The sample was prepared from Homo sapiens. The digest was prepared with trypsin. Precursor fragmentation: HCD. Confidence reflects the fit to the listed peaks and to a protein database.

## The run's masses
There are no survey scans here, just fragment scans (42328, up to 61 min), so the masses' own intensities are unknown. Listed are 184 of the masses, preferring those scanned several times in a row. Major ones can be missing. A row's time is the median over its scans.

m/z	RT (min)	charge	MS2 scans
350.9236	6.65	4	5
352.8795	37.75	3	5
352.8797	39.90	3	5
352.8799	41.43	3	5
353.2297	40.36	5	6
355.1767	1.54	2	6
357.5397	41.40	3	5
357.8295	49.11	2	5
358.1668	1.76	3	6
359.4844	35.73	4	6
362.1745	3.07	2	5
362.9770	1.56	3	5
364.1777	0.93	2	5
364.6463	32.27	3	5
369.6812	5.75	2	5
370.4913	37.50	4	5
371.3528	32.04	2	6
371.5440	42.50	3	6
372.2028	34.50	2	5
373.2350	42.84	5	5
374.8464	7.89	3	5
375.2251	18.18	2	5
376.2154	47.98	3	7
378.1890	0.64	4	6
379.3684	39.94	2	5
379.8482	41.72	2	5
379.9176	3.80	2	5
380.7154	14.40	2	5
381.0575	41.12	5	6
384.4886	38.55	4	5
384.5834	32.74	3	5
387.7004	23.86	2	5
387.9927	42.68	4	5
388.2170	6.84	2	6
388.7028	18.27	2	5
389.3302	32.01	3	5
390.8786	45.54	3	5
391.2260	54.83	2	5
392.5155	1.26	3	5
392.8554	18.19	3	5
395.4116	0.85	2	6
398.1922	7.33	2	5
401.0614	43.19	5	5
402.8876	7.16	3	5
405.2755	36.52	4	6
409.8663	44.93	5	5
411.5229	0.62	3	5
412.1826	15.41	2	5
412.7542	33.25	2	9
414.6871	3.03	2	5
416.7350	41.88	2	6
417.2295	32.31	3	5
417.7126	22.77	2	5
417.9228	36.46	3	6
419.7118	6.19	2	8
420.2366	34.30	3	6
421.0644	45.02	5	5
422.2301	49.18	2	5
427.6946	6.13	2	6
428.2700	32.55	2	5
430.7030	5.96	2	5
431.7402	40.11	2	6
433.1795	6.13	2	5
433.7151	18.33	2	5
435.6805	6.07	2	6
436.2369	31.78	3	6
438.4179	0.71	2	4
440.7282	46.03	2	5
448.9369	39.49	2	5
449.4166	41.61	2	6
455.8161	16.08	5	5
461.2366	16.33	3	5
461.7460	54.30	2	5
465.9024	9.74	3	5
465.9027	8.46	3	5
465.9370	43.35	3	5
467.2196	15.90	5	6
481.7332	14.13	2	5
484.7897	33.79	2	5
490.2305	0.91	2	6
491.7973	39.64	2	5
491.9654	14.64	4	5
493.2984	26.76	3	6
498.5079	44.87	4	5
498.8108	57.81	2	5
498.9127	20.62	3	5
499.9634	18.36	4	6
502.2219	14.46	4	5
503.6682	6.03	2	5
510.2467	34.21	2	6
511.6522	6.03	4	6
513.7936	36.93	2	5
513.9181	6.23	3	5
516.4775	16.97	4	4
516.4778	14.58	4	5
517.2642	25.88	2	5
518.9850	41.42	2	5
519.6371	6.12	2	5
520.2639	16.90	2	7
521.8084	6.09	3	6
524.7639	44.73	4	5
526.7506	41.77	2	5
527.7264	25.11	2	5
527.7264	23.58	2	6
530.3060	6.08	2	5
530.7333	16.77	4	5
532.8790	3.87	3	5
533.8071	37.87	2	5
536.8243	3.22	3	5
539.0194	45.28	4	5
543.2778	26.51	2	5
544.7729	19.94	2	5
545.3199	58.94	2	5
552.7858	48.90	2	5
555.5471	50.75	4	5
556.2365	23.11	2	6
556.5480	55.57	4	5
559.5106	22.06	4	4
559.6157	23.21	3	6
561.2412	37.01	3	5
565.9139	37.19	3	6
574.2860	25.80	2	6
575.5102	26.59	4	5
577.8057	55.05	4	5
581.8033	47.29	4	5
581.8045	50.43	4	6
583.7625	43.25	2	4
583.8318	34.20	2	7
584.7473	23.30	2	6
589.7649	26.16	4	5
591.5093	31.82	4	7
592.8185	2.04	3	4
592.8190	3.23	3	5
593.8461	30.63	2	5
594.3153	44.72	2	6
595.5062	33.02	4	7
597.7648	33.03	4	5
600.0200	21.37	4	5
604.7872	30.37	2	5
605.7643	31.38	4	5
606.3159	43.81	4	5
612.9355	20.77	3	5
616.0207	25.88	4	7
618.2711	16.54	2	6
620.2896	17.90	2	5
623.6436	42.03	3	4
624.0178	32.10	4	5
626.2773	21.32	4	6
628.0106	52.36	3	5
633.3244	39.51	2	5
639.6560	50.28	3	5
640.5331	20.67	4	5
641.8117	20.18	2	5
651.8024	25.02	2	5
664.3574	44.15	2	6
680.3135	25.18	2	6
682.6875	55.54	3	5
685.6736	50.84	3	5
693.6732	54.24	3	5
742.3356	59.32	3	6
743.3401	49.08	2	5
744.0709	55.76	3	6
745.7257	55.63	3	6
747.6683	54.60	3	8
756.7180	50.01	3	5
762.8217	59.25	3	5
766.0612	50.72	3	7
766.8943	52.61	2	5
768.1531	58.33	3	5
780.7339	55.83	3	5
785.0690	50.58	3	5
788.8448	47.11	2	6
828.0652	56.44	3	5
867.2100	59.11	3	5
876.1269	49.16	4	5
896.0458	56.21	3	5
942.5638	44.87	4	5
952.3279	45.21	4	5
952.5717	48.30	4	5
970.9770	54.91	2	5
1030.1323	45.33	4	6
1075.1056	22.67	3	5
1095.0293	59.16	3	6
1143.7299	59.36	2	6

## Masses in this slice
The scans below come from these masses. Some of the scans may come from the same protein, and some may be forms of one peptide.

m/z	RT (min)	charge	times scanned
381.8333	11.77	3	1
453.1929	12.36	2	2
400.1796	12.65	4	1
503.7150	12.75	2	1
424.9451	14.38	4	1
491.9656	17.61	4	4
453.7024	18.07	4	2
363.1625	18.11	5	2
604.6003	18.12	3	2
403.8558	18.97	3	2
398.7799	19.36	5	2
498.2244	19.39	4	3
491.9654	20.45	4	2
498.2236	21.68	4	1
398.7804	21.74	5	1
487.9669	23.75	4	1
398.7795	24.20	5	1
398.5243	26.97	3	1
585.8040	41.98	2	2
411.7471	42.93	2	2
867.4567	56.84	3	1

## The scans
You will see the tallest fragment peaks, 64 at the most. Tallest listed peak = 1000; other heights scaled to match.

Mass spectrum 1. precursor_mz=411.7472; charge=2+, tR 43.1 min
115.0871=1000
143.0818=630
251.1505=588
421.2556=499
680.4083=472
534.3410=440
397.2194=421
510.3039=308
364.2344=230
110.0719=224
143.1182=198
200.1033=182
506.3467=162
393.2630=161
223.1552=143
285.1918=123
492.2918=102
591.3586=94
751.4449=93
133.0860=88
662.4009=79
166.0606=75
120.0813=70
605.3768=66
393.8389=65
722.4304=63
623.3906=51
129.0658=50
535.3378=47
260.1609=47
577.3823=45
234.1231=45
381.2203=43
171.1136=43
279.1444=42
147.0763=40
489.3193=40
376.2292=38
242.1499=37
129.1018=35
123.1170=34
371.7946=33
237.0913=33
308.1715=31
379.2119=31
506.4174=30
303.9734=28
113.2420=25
Putative IDs:
#1 AAGIIHLGA - 99%
Fragment matches: 115.09 is a(2), 143.08 is b(2), 251.15 is int. IH, 421.26 is int. GIIH, 680.41 is y(7), 397.22 is y(4), 510.30 is y(5), 364.23 is int. IIH, 110.07 is imm H, 143.12 is int. GI-CO, 200.10 is b(3), 223.16 is int. IH-CO, 751.44 is y(8), 623.39 is y(6), 129.07 is y(2)-H2O, 260.16 is y(3), 171.11 is int. GI, 147.08 is y(2), 376.23 is y(8)++, 242.15 is y(3)-H2O, 308.17 is int. HLG, 379.21 is y(4)-H2O

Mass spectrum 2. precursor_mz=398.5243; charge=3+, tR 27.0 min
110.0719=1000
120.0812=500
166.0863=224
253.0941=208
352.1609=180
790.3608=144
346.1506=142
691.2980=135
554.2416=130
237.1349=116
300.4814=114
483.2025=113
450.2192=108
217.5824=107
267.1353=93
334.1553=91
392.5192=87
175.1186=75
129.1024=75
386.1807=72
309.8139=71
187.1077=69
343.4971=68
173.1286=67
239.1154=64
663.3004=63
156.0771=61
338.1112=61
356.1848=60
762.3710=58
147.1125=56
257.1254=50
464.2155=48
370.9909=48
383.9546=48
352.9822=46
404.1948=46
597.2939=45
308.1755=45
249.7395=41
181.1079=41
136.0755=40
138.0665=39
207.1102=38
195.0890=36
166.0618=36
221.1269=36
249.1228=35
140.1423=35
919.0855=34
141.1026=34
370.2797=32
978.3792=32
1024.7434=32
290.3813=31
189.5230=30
Putative IDs:
#1 HDVMAHVHTF - 99%
Fragment matches: 110.07 is imm H, 120.08 is imm F, 166.09 is y(1), 253.09 is b(2), 352.16 is b(3), 790.36 is b(7), 346.15 is b(6)++, 691.30 is b(6), 554.24 is b(5), 237.13 is int. HV, 483.20 is b(4), 267.14 is y(2), 334.16 is b(3)-H2O, 392.52 is precursor-H2O+++, 386.18 is y(3)-H2O, 239.12 is int. HT, 663.30 is a(6), 356.18 is y(6)++, 762.37 is a(7), 464.22 is b(8)++, 404.19 is y(3), 249.12 is y(2)-H2O

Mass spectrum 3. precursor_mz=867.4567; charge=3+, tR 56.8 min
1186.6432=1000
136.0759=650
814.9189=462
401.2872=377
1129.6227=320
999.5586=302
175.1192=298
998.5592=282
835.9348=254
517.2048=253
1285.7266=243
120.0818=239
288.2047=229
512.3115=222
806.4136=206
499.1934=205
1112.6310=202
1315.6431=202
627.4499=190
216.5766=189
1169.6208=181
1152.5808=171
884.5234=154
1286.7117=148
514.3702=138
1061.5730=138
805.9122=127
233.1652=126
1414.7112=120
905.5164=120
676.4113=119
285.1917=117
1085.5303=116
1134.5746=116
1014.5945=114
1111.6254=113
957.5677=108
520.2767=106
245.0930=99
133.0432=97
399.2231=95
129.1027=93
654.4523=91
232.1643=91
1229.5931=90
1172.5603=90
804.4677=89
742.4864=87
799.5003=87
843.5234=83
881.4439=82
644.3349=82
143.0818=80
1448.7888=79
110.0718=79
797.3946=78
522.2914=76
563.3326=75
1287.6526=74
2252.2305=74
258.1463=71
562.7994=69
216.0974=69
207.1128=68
Putative IDs:
#1 AAGIIHLGATSC(cam)YVGD(cam)NTDLIILR - 60%
#2 AAGIIHLGATSC(cam)YVGDNTD(cam)LIILR - 10%
The fragments leave the site open.
Fragment matches for the leading candidate: 1186.64 is y(10), 136.08 is imm Y, 401.29 is y(3), 1129.62 is y(9), 175.12 is y(1), 1285.73 is y(11), 288.20 is y(2), 1315.64 is b(13), 627.45 is y(5), 1169.62 is y(10)-NH3, 1152.58 is b(12), 514.37 is y(4), 1414.71 is b(14), 905.52 is b(10), 676.41 is b(7), 1134.57 is b(12)-H2O, 1111.63 is y(9)-H2O, 957.57 is y(8), 133.04 is imm C(cam), 804.47 is b(9), 742.49 is y(6), 843.52 is y(7), 143.08 is b(2), 1448.79 is y(12), 110.07 is imm H, 563.33 is b(6), 1287.65 is a(13), 216.10 is int. NT

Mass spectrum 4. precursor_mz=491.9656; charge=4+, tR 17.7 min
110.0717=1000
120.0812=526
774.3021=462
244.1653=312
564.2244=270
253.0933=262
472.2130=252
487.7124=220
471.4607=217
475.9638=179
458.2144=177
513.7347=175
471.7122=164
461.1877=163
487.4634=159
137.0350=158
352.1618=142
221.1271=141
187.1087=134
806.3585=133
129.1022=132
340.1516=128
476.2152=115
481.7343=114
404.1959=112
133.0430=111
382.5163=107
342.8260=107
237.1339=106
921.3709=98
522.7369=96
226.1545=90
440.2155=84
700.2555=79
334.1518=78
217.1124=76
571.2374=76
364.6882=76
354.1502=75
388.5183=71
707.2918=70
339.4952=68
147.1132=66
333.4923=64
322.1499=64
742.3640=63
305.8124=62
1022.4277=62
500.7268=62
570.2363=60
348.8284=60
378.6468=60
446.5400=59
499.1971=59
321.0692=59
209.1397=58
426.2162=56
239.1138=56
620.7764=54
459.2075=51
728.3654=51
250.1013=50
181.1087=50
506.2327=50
Putative IDs:
#1 HDVM(ox)AHVHTFGH(ox)C(cam)C(cam)PK - 75%
Fragment matches: 110.07 is imm H, 120.08 is imm F, 774.30 is y(6), 244.17 is y(2), 564.22 is y(4), 253.09 is b(2), 472.21 is b(8)++, 487.71 is precursor-NH3++++, 475.96 is precursor-CH4SO++++, 513.73 is b(9)-H2O++, 461.19 is y(7)++, 487.46 is precursor-H2O++++, 352.16 is b(3), 806.36 is b(7), 129.10 is y(1)-H2O, 476.22 is precursor-CH4SO++++ 13C, 404.20 is y(3), 133.04 is imm C(cam), 237.13 is int. HV, 921.37 is y(7), 522.74 is b(9)++, 226.15 is y(2)-H2O, 700.26 is y(5)-NH3, 334.15 is b(3)-H2O, 571.24 is y(9)-H2O++, 354.15 is b(6)++, 707.29 is b(6), 147.11 is y(1), 742.36 is b(7)-CH4SO, 1022.43 is y(8), 570.24 is b(5), 348.83 is b(9)+++, 499.20 is b(4), 321.07 is int. C(cam)C(cam), 209.14 is int. HV-CO, 239.11 is int. HT, 620.78 is y(10)-H2O++, 250.10 is b(4)++, 506.23 is b(5)-CH4SO

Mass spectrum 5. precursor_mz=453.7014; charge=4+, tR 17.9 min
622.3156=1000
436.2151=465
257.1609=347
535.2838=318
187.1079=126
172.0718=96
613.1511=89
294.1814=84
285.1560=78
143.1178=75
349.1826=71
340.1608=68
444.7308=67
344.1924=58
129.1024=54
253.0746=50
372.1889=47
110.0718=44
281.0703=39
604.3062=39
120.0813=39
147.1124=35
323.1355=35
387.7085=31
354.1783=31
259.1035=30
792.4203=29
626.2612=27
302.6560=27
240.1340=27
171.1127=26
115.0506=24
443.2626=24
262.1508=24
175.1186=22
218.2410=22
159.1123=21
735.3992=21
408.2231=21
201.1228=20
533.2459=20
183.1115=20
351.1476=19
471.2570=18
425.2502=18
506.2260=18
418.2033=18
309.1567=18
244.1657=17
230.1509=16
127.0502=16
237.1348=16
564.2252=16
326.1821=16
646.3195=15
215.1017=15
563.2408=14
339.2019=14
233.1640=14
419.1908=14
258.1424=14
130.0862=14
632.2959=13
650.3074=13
Putative IDs:
#1 DVM(ox)AHVHTFGHC(cam)C(cam)PK - 60%
Fragment matches: 187.11 is a(2), 129.10 is y(1)-H2O, 110.07 is imm H, 120.08 is imm F, 147.11 is y(1), 351.15 is y(5)++, 244.17 is y(2), 564.23 is y(4), 215.10 is b(2), 563.24 is y(9)-H2O++, 130.09 is y(1)-NH3

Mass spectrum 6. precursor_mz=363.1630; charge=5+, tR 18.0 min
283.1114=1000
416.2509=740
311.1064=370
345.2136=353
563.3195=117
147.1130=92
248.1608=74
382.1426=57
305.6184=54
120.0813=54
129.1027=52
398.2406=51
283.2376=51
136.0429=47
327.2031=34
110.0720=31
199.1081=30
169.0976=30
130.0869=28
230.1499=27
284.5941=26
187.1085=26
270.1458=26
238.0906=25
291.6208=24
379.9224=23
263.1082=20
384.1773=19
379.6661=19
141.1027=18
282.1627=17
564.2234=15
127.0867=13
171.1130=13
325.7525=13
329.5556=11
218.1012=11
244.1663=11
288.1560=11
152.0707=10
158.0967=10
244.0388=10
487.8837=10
Putative IDs:
#1 DVM(ox)AHVHTFGHC(cam)C(cam)PK - 35%
Fragment matches: 147.11 is y(1), 120.08 is imm F, 129.10 is y(1)-H2O, 110.07 is imm H, 130.09 is y(1)-NH3, 187.11 is a(2), 564.22 is y(4), 244.17 is y(2)

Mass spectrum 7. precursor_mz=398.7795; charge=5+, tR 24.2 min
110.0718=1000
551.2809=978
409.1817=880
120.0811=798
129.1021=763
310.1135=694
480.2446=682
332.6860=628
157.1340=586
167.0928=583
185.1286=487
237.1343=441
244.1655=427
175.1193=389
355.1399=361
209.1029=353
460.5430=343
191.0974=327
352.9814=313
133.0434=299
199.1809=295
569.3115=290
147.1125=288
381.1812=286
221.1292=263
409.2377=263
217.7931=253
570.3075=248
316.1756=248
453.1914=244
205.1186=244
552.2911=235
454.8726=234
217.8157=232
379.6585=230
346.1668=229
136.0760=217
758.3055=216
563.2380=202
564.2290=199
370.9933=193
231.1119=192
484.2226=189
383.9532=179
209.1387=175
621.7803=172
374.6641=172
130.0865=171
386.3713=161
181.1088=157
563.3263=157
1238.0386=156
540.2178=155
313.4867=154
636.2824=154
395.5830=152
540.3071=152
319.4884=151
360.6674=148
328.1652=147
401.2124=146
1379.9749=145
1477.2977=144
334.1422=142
Putative IDs:
#1 (cam)-HDVMAHVHTFGHC(cam)C(cam)PK - 35%
#2 H(cam)DVMAHVHTFGHC(cam)C(cam)PK - 25%
#3 HD(cam)VMAHVHTFGHC(cam)C(cam)PK - 10%
The fragments leave the site open.
Fragment matches for the leading candidate: 110.07 is imm H, 409.18 is b(3), 120.08 is imm F, 129.10 is y(1)-H2O, 310.11 is b(2), 167.09 is a(1), 244.17 is y(2), 460.54 is y(11)+++, 133.04 is imm C(cam), 147.11 is y(1), 381.18 is a(3), 453.19 is y(7)++, 379.66 is y(6)++, 758.31 is y(6), 563.24 is y(9)-H2O++, 564.23 is y(4), 484.22 is y(12)+++, 621.78 is y(10)++, 374.66 is b(6)++, 130.09 is y(1)-NH3, 540.22 is b(4), 636.28 is b(11)-H2O++

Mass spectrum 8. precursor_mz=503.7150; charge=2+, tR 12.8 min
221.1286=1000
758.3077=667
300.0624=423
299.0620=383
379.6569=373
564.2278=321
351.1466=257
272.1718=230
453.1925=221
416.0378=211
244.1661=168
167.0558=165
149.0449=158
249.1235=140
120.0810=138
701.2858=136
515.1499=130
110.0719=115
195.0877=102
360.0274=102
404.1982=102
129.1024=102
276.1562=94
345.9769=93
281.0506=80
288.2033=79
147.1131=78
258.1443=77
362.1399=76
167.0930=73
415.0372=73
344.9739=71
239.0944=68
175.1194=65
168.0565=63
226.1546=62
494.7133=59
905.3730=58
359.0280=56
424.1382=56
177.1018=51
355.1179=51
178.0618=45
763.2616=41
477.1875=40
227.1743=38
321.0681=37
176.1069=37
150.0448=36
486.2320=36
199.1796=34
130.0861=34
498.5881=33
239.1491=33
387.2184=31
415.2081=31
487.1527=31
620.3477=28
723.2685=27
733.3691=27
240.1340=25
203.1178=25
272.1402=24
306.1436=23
Putative IDs:
#1 TFGHC(cam)C(cam)PK - 99%
Fragment matches: 221.13 is a(2), 758.31 is y(6), 379.66 is y(6)++, 564.23 is y(4), 351.15 is y(5)++, 453.19 is y(7)++, 244.17 is y(2), 249.12 is b(2), 120.08 is imm F, 701.29 is y(5), 515.15 is int. GHC(cam)C(cam), 110.07 is imm H, 195.09 is int. GH, 404.20 is y(3), 129.10 is y(1)-H2O, 147.11 is y(1), 167.09 is int. GH-CO, 226.15 is y(2)-H2O, 494.71 is precursor-H2O++, 905.37 is y(7), 355.12 is int. GHC(cam), 763.26 is b(6), 321.07 is int. C(cam)C(cam), 130.09 is y(1)-NH3, 306.14 is b(3)

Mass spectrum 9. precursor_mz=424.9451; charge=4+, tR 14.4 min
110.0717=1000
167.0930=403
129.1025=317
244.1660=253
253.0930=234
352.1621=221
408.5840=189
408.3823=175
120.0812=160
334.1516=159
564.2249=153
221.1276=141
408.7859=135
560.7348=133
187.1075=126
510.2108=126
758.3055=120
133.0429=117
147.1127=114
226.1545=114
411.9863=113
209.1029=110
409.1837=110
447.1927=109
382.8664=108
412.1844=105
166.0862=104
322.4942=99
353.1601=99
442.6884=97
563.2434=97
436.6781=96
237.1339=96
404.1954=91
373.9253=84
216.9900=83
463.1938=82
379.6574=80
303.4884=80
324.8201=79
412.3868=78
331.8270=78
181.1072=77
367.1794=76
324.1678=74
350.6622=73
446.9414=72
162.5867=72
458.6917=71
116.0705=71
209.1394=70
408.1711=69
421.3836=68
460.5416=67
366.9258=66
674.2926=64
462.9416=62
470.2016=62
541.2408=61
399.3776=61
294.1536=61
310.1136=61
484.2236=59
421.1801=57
Relative to scan 8, this peptide measures about 690.34 Da heavier. The peaks in common include that scan's y(1), y(2), y(3), y(4), y(6) and y(6)++.
Putative IDs:
#1 VM(ox)AHVHTFGHC(cam)C(cam)PK - 85%
#2 VMAHVH(ox)TFGHC(cam)C(cam)PK - 5%
#3 VMAH(ox)VHTFGHC(cam)C(cam)PK - 5%
The fragments leave the site open.
Fragment matches for the leading candidate: 110.07 is imm H, 129.10 is y(1)-H2O, 244.17 is y(2), 120.08 is imm F, 564.22 is y(4), 758.31 is y(6), 133.04 is imm C(cam), 147.11 is y(1), 226.15 is y(2)-H2O, 563.24 is y(9)-H2O++, 404.20 is y(3), 379.66 is y(6)++, 460.54 is y(11)+++, 484.22 is y(12)+++

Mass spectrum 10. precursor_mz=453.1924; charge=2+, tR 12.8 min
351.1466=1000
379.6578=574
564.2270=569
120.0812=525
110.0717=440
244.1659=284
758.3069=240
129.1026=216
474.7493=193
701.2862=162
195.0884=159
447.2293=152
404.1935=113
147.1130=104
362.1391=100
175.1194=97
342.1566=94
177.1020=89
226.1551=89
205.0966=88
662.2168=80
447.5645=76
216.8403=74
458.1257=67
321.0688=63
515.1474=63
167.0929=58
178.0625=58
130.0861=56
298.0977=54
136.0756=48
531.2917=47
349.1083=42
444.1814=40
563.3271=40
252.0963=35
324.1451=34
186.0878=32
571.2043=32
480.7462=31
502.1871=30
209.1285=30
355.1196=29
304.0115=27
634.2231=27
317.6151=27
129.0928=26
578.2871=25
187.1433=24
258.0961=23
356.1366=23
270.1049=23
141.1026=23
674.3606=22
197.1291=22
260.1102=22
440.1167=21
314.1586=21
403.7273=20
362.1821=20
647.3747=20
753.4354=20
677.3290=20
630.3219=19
Against scan 8, the neutral mass is about 101.05 Da lighter. Recurring here: that scan's y(1), y(2), y(3), y(4), y(5), y(5)++, y(6) and y(6)++. Moved by the same mass: that scan's b(3) to 205.10 (b(2) here), b(6) to 662.22 (b(5) here).
Putative IDs:
#1 FGHC(cam)C(cam)PK - 99%
Fragment matches: 351.15 is y(5)++, 379.66 is y(6)++, 564.23 is y(4), 120.08 is imm F, 110.07 is imm H, 244.17 is y(2), 758.31 is y(6), 129.10 is y(1)-H2O, 701.29 is y(5), 195.09 is int. GH, 404.19 is y(3), 147.11 is y(1), 342.16 is b(3), 177.10 is a(2), 226.16 is y(2)-H2O, 205.10 is b(2), 662.22 is b(5), 458.13 is int. HC(cam)C(cam), 321.07 is int. C(cam)C(cam), 515.15 is int. GHC(cam)C(cam), 167.09 is int. GH-CO, 130.09 is y(1)-NH3, 298.10 is int. HC(cam), 444.18 is precursor-H2O++, 324.15 is b(3)-H2O, 502.19 is b(4), 355.12 is int. GHC(cam), 634.22 is a(5), 314.16 is a(3)

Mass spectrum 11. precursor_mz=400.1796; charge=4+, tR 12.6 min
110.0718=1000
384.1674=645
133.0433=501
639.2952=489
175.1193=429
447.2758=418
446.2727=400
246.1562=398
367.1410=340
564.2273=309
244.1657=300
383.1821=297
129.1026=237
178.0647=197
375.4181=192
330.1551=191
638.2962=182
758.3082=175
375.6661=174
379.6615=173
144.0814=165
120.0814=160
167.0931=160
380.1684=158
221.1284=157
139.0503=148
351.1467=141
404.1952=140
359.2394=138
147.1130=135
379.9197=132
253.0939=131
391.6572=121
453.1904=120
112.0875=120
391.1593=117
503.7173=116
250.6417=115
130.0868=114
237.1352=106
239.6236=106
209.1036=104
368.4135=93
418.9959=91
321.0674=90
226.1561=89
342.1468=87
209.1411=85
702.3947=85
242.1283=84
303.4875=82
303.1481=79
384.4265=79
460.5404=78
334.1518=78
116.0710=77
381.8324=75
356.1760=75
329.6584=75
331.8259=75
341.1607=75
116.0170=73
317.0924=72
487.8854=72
Relative to scan 9, the neutral mass is about 99.06 Da lighter. Recurring here: that scan's y(1), y(2), y(3), y(4), y(6), y(6)++ and y(11)+++.
Putative IDs:
#1 M(ox)AHVHTFGHC(cam)C(cam)PK - 65%
#2 MAHVH(ox)TFGHC(cam)C(cam)PK - 15%
#3 MAH(ox)VHTFGHC(cam)C(cam)PK - 15%
The fragments leave the site open.
Fragment matches for the leading candidate: 110.07 is imm H, 133.04 is imm C(cam), 564.23 is y(4), 244.17 is y(2), 129.10 is y(1)-H2O, 758.31 is y(6), 379.66 is y(6)++, 120.08 is imm F, 351.15 is y(5)++, 404.20 is y(3), 147.11 is y(1), 453.19 is y(7)++, 503.72 is y(8)++, 130.09 is y(1)-NH3, 226.16 is y(2)-H2O, 460.54 is y(11)+++, 381.83 is y(9)+++

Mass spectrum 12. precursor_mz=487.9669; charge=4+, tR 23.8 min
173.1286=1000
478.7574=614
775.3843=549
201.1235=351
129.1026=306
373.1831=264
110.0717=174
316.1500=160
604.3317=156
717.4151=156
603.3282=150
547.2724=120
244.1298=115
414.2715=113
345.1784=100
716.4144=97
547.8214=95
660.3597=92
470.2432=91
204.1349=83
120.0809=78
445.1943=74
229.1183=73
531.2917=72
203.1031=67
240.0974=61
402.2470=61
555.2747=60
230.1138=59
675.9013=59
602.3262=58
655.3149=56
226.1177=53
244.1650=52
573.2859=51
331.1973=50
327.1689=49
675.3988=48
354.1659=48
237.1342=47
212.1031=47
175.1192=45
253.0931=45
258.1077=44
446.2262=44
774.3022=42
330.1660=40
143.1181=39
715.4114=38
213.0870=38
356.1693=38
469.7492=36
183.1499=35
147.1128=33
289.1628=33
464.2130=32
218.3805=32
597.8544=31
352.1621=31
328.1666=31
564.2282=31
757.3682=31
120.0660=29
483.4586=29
Putative IDs:
#1 HDVMAHVHTFGH(ox)C(cam)C(cam)PK - 30%
#2 HDVM(ox)AHVHTFGHC(cam)C(cam)PK - 10%
The fragments leave the site open.
Fragment matches for the leading candidate: 129.10 is y(1)-H2O, 110.07 is imm H, 120.08 is imm F, 244.17 is y(2), 253.09 is b(2), 774.30 is y(6), 147.11 is y(1), 464.21 is b(8)++, 352.16 is b(3), 564.23 is y(4), 483.46 is precursor-H2O++++

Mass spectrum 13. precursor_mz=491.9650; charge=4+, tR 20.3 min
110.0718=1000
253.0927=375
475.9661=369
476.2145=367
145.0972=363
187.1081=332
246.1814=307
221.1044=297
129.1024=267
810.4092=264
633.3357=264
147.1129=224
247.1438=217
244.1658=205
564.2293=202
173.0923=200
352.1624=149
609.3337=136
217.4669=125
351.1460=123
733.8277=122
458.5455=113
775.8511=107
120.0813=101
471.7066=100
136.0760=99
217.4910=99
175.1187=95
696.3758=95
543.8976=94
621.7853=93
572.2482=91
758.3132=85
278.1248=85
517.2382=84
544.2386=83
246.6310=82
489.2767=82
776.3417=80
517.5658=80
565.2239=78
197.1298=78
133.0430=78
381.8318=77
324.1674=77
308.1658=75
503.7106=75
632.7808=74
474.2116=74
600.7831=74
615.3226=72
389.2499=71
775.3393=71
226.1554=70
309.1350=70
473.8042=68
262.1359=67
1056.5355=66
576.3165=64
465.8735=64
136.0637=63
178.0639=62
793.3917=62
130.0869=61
Relative to scan 9, this peptide measures about 268.08 Da heavier. Shared peaks include scan 9's y(1), y(2), y(4) and y(6).
Putative IDs:
#1 HDVM(ox)AH(ox)VHTFGHC(cam)C(cam)PK - 80%
#2 HDVM(ox)AHVH(ox)TFGHC(cam)C(cam)PK - 5%
The fragments leave the site open.
Fragment matches for the leading candidate: 110.07 is imm H, 253.09 is b(2), 475.97 is precursor-CH4SO++++, 476.21 is precursor-CH4SO++++ 13C, 129.10 is y(1)-H2O, 147.11 is y(1), 244.17 is y(2), 564.23 is y(4), 352.16 is b(3), 351.15 is y(5)++, 733.83 is y(12)++, 120.08 is imm F, 621.79 is y(10)++, 572.25 is y(9)++, 758.31 is y(6), 133.04 is imm C(cam), 381.83 is y(9)+++, 324.17 is a(3), 503.71 is y(8)++, 632.78 is b(11)++, 226.16 is y(2)-H2O, 465.87 is y(11)+++, 130.09 is y(1)-NH3

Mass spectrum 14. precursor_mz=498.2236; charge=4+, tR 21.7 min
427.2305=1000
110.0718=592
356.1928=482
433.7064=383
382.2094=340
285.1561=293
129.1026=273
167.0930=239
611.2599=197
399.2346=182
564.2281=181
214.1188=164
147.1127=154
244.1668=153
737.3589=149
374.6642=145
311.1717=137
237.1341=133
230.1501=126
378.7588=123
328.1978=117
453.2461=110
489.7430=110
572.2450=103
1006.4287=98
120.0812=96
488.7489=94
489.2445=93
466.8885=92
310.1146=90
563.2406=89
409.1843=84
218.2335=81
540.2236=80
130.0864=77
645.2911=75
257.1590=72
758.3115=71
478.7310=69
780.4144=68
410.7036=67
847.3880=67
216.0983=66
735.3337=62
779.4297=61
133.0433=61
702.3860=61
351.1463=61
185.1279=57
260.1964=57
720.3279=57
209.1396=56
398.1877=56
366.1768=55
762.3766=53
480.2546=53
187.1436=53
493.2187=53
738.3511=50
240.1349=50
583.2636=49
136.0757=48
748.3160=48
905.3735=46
Putative IDs:
#1 H(cam)DVMAHVHTFGHC(cam)C(cam)PK - 35%
#2 (cam)-HDVMAHVHTFGHC(cam)C(cam)PK - 25%
#3 HD(cam)VMAHVHTFGHC(cam)C(cam)PK - 15%
The fragments leave the site open.
Fragment matches for the leading candidate: 110.07 is imm H, 129.10 is y(1)-H2O, 167.09 is a(1), 611.26 is b(5), 564.23 is y(4), 147.11 is y(1), 244.17 is y(2), 374.66 is b(6)++, 572.25 is y(9)++, 1006.43 is y(8), 120.08 is imm F, 310.11 is b(2), 563.24 is y(9)-H2O++, 409.18 is b(3), 540.22 is b(4), 130.09 is y(1)-NH3, 645.29 is b(11)++, 758.31 is y(6), 847.39 is b(7), 133.04 is imm C(cam), 351.15 is y(5)++, 720.33 is a(6), 583.26 is a(5), 748.32 is b(6), 905.37 is y(7)

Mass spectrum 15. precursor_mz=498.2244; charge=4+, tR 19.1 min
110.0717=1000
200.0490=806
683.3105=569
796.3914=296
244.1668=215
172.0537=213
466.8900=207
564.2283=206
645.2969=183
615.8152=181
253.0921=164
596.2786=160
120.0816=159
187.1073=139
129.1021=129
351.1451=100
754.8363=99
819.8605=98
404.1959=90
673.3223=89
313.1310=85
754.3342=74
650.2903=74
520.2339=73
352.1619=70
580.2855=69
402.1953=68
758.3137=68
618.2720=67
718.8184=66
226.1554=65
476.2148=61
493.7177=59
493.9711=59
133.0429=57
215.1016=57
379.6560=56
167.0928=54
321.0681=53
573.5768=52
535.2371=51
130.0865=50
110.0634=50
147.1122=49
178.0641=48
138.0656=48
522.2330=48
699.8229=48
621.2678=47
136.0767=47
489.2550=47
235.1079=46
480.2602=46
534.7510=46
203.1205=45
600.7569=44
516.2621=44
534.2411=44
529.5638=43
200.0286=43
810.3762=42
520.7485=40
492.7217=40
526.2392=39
Compared with scan 2, this peptide measures about 796.32 Da heavier. Shared peaks include scan 2's b(2) and b(3). Moved by the same mass, divided by the ion's charge: that scan's y(6)++ to 754.33 (y(12)++ here).
Putative IDs:
#1 HDVMAHVH(cam)TFGHC(cam)C(cam)PK - 80%
Fragment matches: 110.07 is imm H, 244.17 is y(2), 564.23 is y(4), 645.30 is b(11)++, 253.09 is b(2), 120.08 is imm F, 187.11 is int. DV-CO, 129.10 is y(1)-H2O, 351.15 is y(5)++, 754.84 is y(12)++ 13C, 819.86 is y(13)++, 404.20 is y(3), 754.33 is y(12)++, 650.29 is y(10)++, 352.16 is b(3), 758.31 is y(6), 618.27 is y(15)+++, 718.82 is y(11)++, 226.16 is y(2)-H2O, 476.21 is b(12)+++, 493.72 is precursor-H2O++++, 493.97 is precursor-NH3++++, 133.04 is imm C(cam), 215.10 is int. DV, 379.66 is y(6)++, 321.07 is int. C(cam)C(cam), 130.09 is y(1)-NH3, 147.11 is y(1), 600.76 is y(9)++, 534.24 is b(9)-H2O++, 529.56 is b(13)+++, 492.72 is b(8)++

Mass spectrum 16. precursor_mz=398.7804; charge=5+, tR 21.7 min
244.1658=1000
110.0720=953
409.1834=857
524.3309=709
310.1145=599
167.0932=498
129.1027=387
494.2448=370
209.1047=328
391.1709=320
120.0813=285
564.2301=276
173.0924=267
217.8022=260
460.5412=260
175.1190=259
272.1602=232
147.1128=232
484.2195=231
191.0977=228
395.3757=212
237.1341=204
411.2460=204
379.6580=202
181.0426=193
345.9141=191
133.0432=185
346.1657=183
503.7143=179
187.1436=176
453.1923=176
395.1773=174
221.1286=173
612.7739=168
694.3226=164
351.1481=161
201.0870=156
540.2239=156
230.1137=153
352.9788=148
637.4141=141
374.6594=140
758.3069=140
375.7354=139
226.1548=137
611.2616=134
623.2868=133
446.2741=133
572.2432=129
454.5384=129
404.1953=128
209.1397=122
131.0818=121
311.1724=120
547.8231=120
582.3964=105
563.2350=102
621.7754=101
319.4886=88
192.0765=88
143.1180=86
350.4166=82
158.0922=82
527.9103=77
Putative IDs:
#1 (cam)-HDVMAHVHTFGHC(cam)C(cam)PK - 35%
#2 H(cam)DVMAHVHTFGHC(cam)C(cam)PK - 25%
#3 HD(cam)VMAHVHTFGHC(cam)C(cam)PK - 10%
The fragments leave the site open.
Fragment matches for the leading candidate: 244.17 is y(2), 110.07 is imm H, 409.18 is b(3), 310.11 is b(2), 167.09 is a(1), 129.10 is y(1)-H2O, 209.10 is int. AH, 391.17 is b(3)-H2O, 120.08 is imm F, 564.23 is y(4), 460.54 is y(11)+++, 147.11 is y(1), 484.22 is y(12)+++, 395.38 is precursor-NH3^5, 237.13 is int. HV, 379.66 is y(6)++, 133.04 is imm C(cam), 503.71 is y(8)++, 453.19 is y(7)++, 395.18 is precursor-H2O^5, 612.77 is y(10)-H2O++, 351.15 is y(5)++, 540.22 is b(4), 374.66 is b(6)++, 758.31 is y(6), 226.15 is y(2)-H2O, 611.26 is b(5), 572.24 is y(9)++, 404.20 is y(3), 209.14 is int. HV-CO, 563.24 is y(9)-H2O++, 621.78 is y(10)++

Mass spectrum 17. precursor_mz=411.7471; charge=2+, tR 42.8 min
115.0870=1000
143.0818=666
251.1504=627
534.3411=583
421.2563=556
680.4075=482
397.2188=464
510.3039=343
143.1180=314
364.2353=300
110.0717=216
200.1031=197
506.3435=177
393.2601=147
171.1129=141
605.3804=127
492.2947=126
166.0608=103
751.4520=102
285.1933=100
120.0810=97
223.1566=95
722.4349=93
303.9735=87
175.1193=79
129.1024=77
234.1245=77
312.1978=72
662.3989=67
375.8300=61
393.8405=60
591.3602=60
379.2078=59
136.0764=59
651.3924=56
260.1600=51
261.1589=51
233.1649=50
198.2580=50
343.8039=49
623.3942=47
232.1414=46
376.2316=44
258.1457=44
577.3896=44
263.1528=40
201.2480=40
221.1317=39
Same precursor as scan 1 and at about the same time. The peaks in common include scan 1's b(3), y(3), y(4), y(5), y(6), y(7), y(8) and y(8)++.
Putative IDs:
#1 AAGIIHLGA - 99%
Fragment matches: 115.09 is a(2), 143.08 is b(2), 251.15 is int. IH, 421.26 is int. GIIH, 680.41 is y(7), 397.22 is y(4), 510.30 is y(5), 143.12 is int. GI-CO, 364.24 is int. IIH, 110.07 is imm H, 200.10 is b(3), 171.11 is int. GI, 751.45 is y(8), 223.16 is int. IH-CO, 312.20 is y(6)++, 379.21 is y(4)-H2O, 260.16 is y(3), 623.39 is y(6), 376.23 is y(8)++

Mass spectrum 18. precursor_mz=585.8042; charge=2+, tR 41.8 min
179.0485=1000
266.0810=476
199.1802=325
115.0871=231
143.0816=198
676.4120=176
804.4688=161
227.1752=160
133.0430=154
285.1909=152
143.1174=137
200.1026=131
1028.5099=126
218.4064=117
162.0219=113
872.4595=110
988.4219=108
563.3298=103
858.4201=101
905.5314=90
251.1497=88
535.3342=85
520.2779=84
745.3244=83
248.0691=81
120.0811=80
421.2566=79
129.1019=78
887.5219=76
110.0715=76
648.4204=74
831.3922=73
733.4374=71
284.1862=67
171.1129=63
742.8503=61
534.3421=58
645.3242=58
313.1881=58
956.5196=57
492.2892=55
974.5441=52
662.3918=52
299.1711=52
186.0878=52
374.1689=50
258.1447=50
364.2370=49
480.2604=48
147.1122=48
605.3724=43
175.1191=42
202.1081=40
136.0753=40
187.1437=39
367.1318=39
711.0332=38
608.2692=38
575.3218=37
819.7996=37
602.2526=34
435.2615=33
Against scan 1, this peptide measures about 348.11 Da heavier. Recurring here: that scan's b(2) and b(3). Moved by the same mass: that scan's y(3) to 608.27 (y(6) here), y(4) to 745.32 (y(7) here), y(5) to 858.42 (y(8) here), y(7) to 1028.51 (y(10) here).
Putative IDs:
#1 AAGIIHLGATSC(cam) - 99%
Fragment matches: 179.05 is y(1), 266.08 is y(2), 199.18 is int. II-CO, 115.09 is a(2), 143.08 is b(2), 676.41 is b(7), 804.47 is b(9), 227.18 is int. II, 133.04 is imm C(cam), 285.19 is a(4), 143.12 is int. GI-CO, 200.10 is b(3), 1028.51 is y(10), 563.33 is b(6), 858.42 is y(8), 905.53 is b(10), 251.15 is int. IH, 535.33 is a(6), 745.32 is y(7), 248.07 is y(2)-H2O, 421.26 is int. GIIH, 887.52 is b(10)-H2O, 110.07 is imm H, 648.42 is a(7), 733.44 is b(8), 171.11 is int. GI, 313.19 is b(4), 974.54 is b(11)-H2O, 364.24 is int. IIH, 367.13 is y(3), 608.27 is y(6)

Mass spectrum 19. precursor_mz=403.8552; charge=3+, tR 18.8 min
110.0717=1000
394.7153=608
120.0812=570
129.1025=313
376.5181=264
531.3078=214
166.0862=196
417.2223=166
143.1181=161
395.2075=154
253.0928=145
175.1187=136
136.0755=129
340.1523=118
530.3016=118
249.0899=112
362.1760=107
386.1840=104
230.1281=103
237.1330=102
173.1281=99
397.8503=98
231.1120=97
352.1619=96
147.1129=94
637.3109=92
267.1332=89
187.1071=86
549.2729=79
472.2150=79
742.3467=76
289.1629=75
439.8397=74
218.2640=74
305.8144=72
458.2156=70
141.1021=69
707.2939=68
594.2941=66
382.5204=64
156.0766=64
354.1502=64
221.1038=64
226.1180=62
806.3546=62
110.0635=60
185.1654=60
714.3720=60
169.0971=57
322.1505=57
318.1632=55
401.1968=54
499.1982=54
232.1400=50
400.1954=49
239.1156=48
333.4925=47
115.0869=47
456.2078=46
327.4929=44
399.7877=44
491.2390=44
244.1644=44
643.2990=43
Relative to scan 2, this peptide measures about 15.99 Da heavier. Shared peaks include that scan's b(2), b(3), y(1) and y(2). Moved by the same mass, divided by the ion's charge: scan 2's b(4) to 499.20, b(6) to 707.29, b(6)++ to 354.15, b(7) to 806.35, b(8)++ to 472.22.
Putative IDs:
#1 HDVM(ox)AHVHTF - 98%
Fragment matches: 110.07 is imm H, 120.08 is imm F, 166.09 is y(1), 253.09 is b(2), 386.18 is y(3)-H2O, 397.85 is precursor-H2O+++, 352.16 is b(3), 267.13 is y(2), 472.22 is b(8)++, 707.29 is b(6), 382.52 is precursor-CH4SO+++, 354.15 is b(6)++, 806.35 is b(7), 499.20 is b(4), 643.30 is b(6)-CH4SO

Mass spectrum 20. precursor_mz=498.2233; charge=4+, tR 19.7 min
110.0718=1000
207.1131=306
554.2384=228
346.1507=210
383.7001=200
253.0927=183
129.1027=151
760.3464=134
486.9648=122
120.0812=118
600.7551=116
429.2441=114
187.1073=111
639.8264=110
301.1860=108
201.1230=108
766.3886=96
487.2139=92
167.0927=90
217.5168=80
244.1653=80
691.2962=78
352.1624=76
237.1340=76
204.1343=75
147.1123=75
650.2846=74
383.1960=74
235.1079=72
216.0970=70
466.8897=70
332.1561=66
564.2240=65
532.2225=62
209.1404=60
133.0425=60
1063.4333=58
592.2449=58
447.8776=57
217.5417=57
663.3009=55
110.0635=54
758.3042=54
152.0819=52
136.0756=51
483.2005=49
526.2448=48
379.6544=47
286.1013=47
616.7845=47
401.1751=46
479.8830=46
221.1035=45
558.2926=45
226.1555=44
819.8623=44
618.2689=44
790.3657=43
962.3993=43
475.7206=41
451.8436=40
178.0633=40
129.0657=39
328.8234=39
Relative to scan 2, this peptide measures about 796.31 Da heavier. Shared peaks include that scan's b(2), b(3), b(4), b(5), b(6), b(6)++ and b(7). Moved by the same mass: scan 2's y(1) to 962.40 (y(7) here), y(2) to 1063.43 (y(8) here).
Putative IDs:
#1 HDVMAHVHTFGH(cam)C(cam)C(cam)PK - 70%
Fragment matches: 110.07 is imm H, 554.24 is b(5), 346.15 is b(6)++, 253.09 is b(2), 129.10 is y(1)-H2O, 120.08 is imm F, 600.76 is y(9)++, 244.17 is y(2), 691.30 is b(6), 352.16 is b(3), 237.13 is int. HV, 147.11 is y(1), 650.28 is y(10)++, 564.22 is y(4), 532.22 is y(8)++, 209.14 is int. HV-CO, 133.04 is imm C(cam), 1063.43 is y(8), 592.24 is y(9)-NH3++, 663.30 is a(6), 758.30 is y(5), 483.20 is b(4), 526.24 is a(5), 379.65 is y(5)++, 616.78 is b(11)++, 226.16 is y(2)-H2O, 819.86 is y(13)++, 618.27 is y(15)+++, 790.37 is b(7), 962.40 is y(7)

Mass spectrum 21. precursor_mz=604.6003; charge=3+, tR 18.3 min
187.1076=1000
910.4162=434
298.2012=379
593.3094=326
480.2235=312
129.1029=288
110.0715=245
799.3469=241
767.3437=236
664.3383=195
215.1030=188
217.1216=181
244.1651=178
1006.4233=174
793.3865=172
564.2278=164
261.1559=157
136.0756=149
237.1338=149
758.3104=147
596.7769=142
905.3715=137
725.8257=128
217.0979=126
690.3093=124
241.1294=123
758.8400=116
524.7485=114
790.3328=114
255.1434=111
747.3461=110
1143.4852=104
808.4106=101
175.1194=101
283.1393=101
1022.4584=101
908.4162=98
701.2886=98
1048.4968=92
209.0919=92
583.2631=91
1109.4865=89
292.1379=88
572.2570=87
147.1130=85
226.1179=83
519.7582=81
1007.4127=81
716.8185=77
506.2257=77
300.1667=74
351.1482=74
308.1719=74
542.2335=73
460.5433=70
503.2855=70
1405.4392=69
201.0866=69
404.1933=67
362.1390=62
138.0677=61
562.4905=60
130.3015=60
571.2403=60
Compared with scan 9, the neutral mass is about 115.03 Da heavier. The peaks in common include that scan's y(1), y(2), y(3), y(4) and y(6).
Putative IDs:
#1 DVM(ox)AHVHTFGHC(cam)C(cam)PK - 99%
Fragment matches: 187.11 is a(2), 129.10 is y(1)-H2O, 110.07 is imm H, 799.35 is y(13)++, 767.34 is y(13)-CH4SO++, 215.10 is b(2), 244.17 is y(2), 1006.42 is y(8), 564.23 is y(4), 758.31 is y(6), 905.37 is y(7), 725.83 is y(12)++, 690.31 is y(11)++, 790.33 is y(13)-H2O++, 1143.49 is y(9), 701.29 is y(5), 583.26 is precursor-CH4SO+++, 147.11 is y(1), 716.82 is y(12)-H2O++, 351.15 is y(5)++, 308.17 is int. AHV, 404.19 is y(3), 362.14 is b(3)

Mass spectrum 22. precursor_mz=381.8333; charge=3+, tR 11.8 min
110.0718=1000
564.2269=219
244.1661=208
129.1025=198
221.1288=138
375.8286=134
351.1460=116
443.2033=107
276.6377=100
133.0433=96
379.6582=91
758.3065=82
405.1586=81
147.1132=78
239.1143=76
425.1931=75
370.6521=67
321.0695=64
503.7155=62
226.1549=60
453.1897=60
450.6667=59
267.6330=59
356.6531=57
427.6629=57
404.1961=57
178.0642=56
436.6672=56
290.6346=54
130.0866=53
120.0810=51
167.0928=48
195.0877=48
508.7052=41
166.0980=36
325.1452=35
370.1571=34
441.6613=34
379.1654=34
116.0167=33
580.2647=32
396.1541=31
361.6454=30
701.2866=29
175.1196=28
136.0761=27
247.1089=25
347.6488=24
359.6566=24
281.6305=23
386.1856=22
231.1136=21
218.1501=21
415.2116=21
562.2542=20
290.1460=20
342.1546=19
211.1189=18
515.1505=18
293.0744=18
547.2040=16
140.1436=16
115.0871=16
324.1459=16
Relative to scan 8, the neutral mass is about 137.06 Da heavier. Shared peaks include scan 8's y(2), y(3), y(4), y(5), y(5)++, y(6), y(6)++ and y(7)++. Moved by the same mass: that scan's b(2) to 386.19 (b(3) here), b(3) to 443.20 (b(4) here).
Putative IDs:
#1 HTFGHC(cam)C(cam)PK - 99%
Fragment matches: 110.07 is imm H, 564.23 is y(4), 244.17 is y(2), 129.10 is y(1)-H2O, 375.83 is precursor-H2O+++, 351.15 is y(5)++, 443.20 is b(4), 133.04 is imm C(cam), 379.66 is y(6)++, 758.31 is y(6), 147.11 is y(1), 239.11 is b(2), 425.19 is b(4)-H2O, 370.65 is b(6)++, 321.07 is int. C(cam)C(cam), 503.72 is y(8)++, 226.15 is y(2)-H2O, 453.19 is y(7)++, 450.67 is b(7)++, 404.20 is y(3), 290.63 is b(5)++, 130.09 is y(1)-NH3, 120.08 is imm F, 167.09 is int. GH-CO, 195.09 is int. GH, 441.66 is b(7)-H2O++, 580.26 is b(5), 361.65 is b(6)-H2O++, 701.29 is y(5), 281.63 is b(5)-H2O++, 386.19 is b(3), 415.21 is a(4), 562.25 is b(5)-H2O, 342.15 is int. FGH, 211.12 is a(2), 515.15 is int. GHC(cam)C(cam), 293.07 is int. C(cam)C(cam)-CO, 547.20 is y(4)-NH3

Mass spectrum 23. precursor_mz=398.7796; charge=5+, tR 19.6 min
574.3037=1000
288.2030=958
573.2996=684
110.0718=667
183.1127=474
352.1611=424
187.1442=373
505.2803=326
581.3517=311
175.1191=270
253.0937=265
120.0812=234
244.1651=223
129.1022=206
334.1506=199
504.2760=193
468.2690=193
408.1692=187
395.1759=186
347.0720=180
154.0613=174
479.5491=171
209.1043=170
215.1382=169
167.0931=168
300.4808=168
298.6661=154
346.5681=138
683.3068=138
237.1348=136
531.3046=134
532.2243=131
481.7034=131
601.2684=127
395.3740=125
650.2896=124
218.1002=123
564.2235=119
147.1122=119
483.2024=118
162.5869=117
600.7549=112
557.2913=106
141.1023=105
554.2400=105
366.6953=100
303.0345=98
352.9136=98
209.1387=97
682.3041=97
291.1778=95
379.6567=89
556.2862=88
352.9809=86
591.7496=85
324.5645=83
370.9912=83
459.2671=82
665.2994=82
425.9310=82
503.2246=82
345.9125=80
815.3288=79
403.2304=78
Against scan 2, this peptide measures about 796.31 Da heavier. The peaks in common include scan 2's b(2), b(3), b(4) and b(5).
Putative IDs:
#1 HDVMAHVHTFGH(cam)C(cam)C(cam)PK - 90%
Fragment matches: 110.07 is imm H, 352.16 is b(3), 253.09 is b(2), 120.08 is imm F, 244.17 is y(2), 129.10 is y(1)-H2O, 334.15 is b(3)-H2O, 408.17 is y(6)++, 395.18 is precursor-H2O^5, 479.55 is y(11)+++, 532.22 is y(8)++, 481.70 is y(7)++, 395.37 is precursor-NH3^5, 650.29 is y(10)++, 564.22 is y(4), 147.11 is y(1), 483.20 is b(4), 600.75 is y(9)++, 554.24 is b(5), 379.66 is y(5)++, 591.75 is y(9)-H2O++, 503.22 is y(12)+++, 815.33 is y(6)

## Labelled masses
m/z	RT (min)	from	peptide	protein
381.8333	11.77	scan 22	HTFGHC(cam)C(cam)PK	ADSL
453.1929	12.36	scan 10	FGHC(cam)C(cam)PK	ADSL
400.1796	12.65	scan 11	M(ox)AHVHTFGHC(cam)C(cam)PK (site uncertain)	ADSL
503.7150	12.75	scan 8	TFGHC(cam)C(cam)PK	ADSL
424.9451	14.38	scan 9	VM(ox)AHVHTFGHC(cam)C(cam)PK (site uncertain)	ADSL
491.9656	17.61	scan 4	HDVM(ox)AHVHTFGH(ox)C(cam)C(cam)PK (uncertain)	ADSL, if the peptide is right
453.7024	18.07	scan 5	DVM(ox)AHVHTFGHC(cam)C(cam)PK (uncertain)	ADSL, if the peptide is right
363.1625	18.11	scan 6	DVM(ox)AHVHTFGHC(cam)C(cam)PK (only a guess)	ADSL, if the peptide is right
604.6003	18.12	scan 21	DVM(ox)AHVHTFGHC(cam)C(cam)PK	ADSL
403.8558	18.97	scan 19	HDVM(ox)AHVHTF	ADSL
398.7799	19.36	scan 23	HDVMAHVHTFGH(cam)C(cam)C(cam)PK	ADSL
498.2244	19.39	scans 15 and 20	HDVMAHVH(cam)TFGHC(cam)C(cam)PK (uncertain)	ADSL, if the peptide is right
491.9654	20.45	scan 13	HDVM(ox)AH(ox)VHTFGHC(cam)C(cam)PK (site uncertain)	ADSL
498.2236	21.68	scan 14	H(cam)DVMAHVHTFGHC(cam)C(cam)PK (only a guess)	ADSL, if the peptide is right
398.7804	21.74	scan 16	(cam)-HDVMAHVHTFGHC(cam)C(cam)PK (only a guess)	ADSL, if the peptide is right
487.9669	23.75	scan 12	HDVMAHVHTFGH(ox)C(cam)C(cam)PK (only a guess)	ADSL, if the peptide is right
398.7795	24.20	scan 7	(cam)-HDVMAHVHTFGHC(cam)C(cam)PK (only a guess)	ADSL, if the peptide is right
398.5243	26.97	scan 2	HDVMAHVHTF	ADSL
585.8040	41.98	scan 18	AAGIIHLGATSC(cam)	ADSL
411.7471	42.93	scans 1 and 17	AAGIIHLGA	ADSL
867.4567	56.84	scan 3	AAGIIHLGATSC(cam)YVGD(cam)NTDLIILR (uncertain)	ADSL, if the peptide is right

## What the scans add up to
- Scans 1, 2, 8, 9, 10, 11, 13, 17, 18, 19, 21, 22 and 23: 10 peptides of Adenylosuccinate lyase (ADSL, P30566). These scans cover residues 86-113 of its 484 residues. Scans 3, 4, 5, 6, 7, 12, 14, 15, 16 and 20 may belong here too.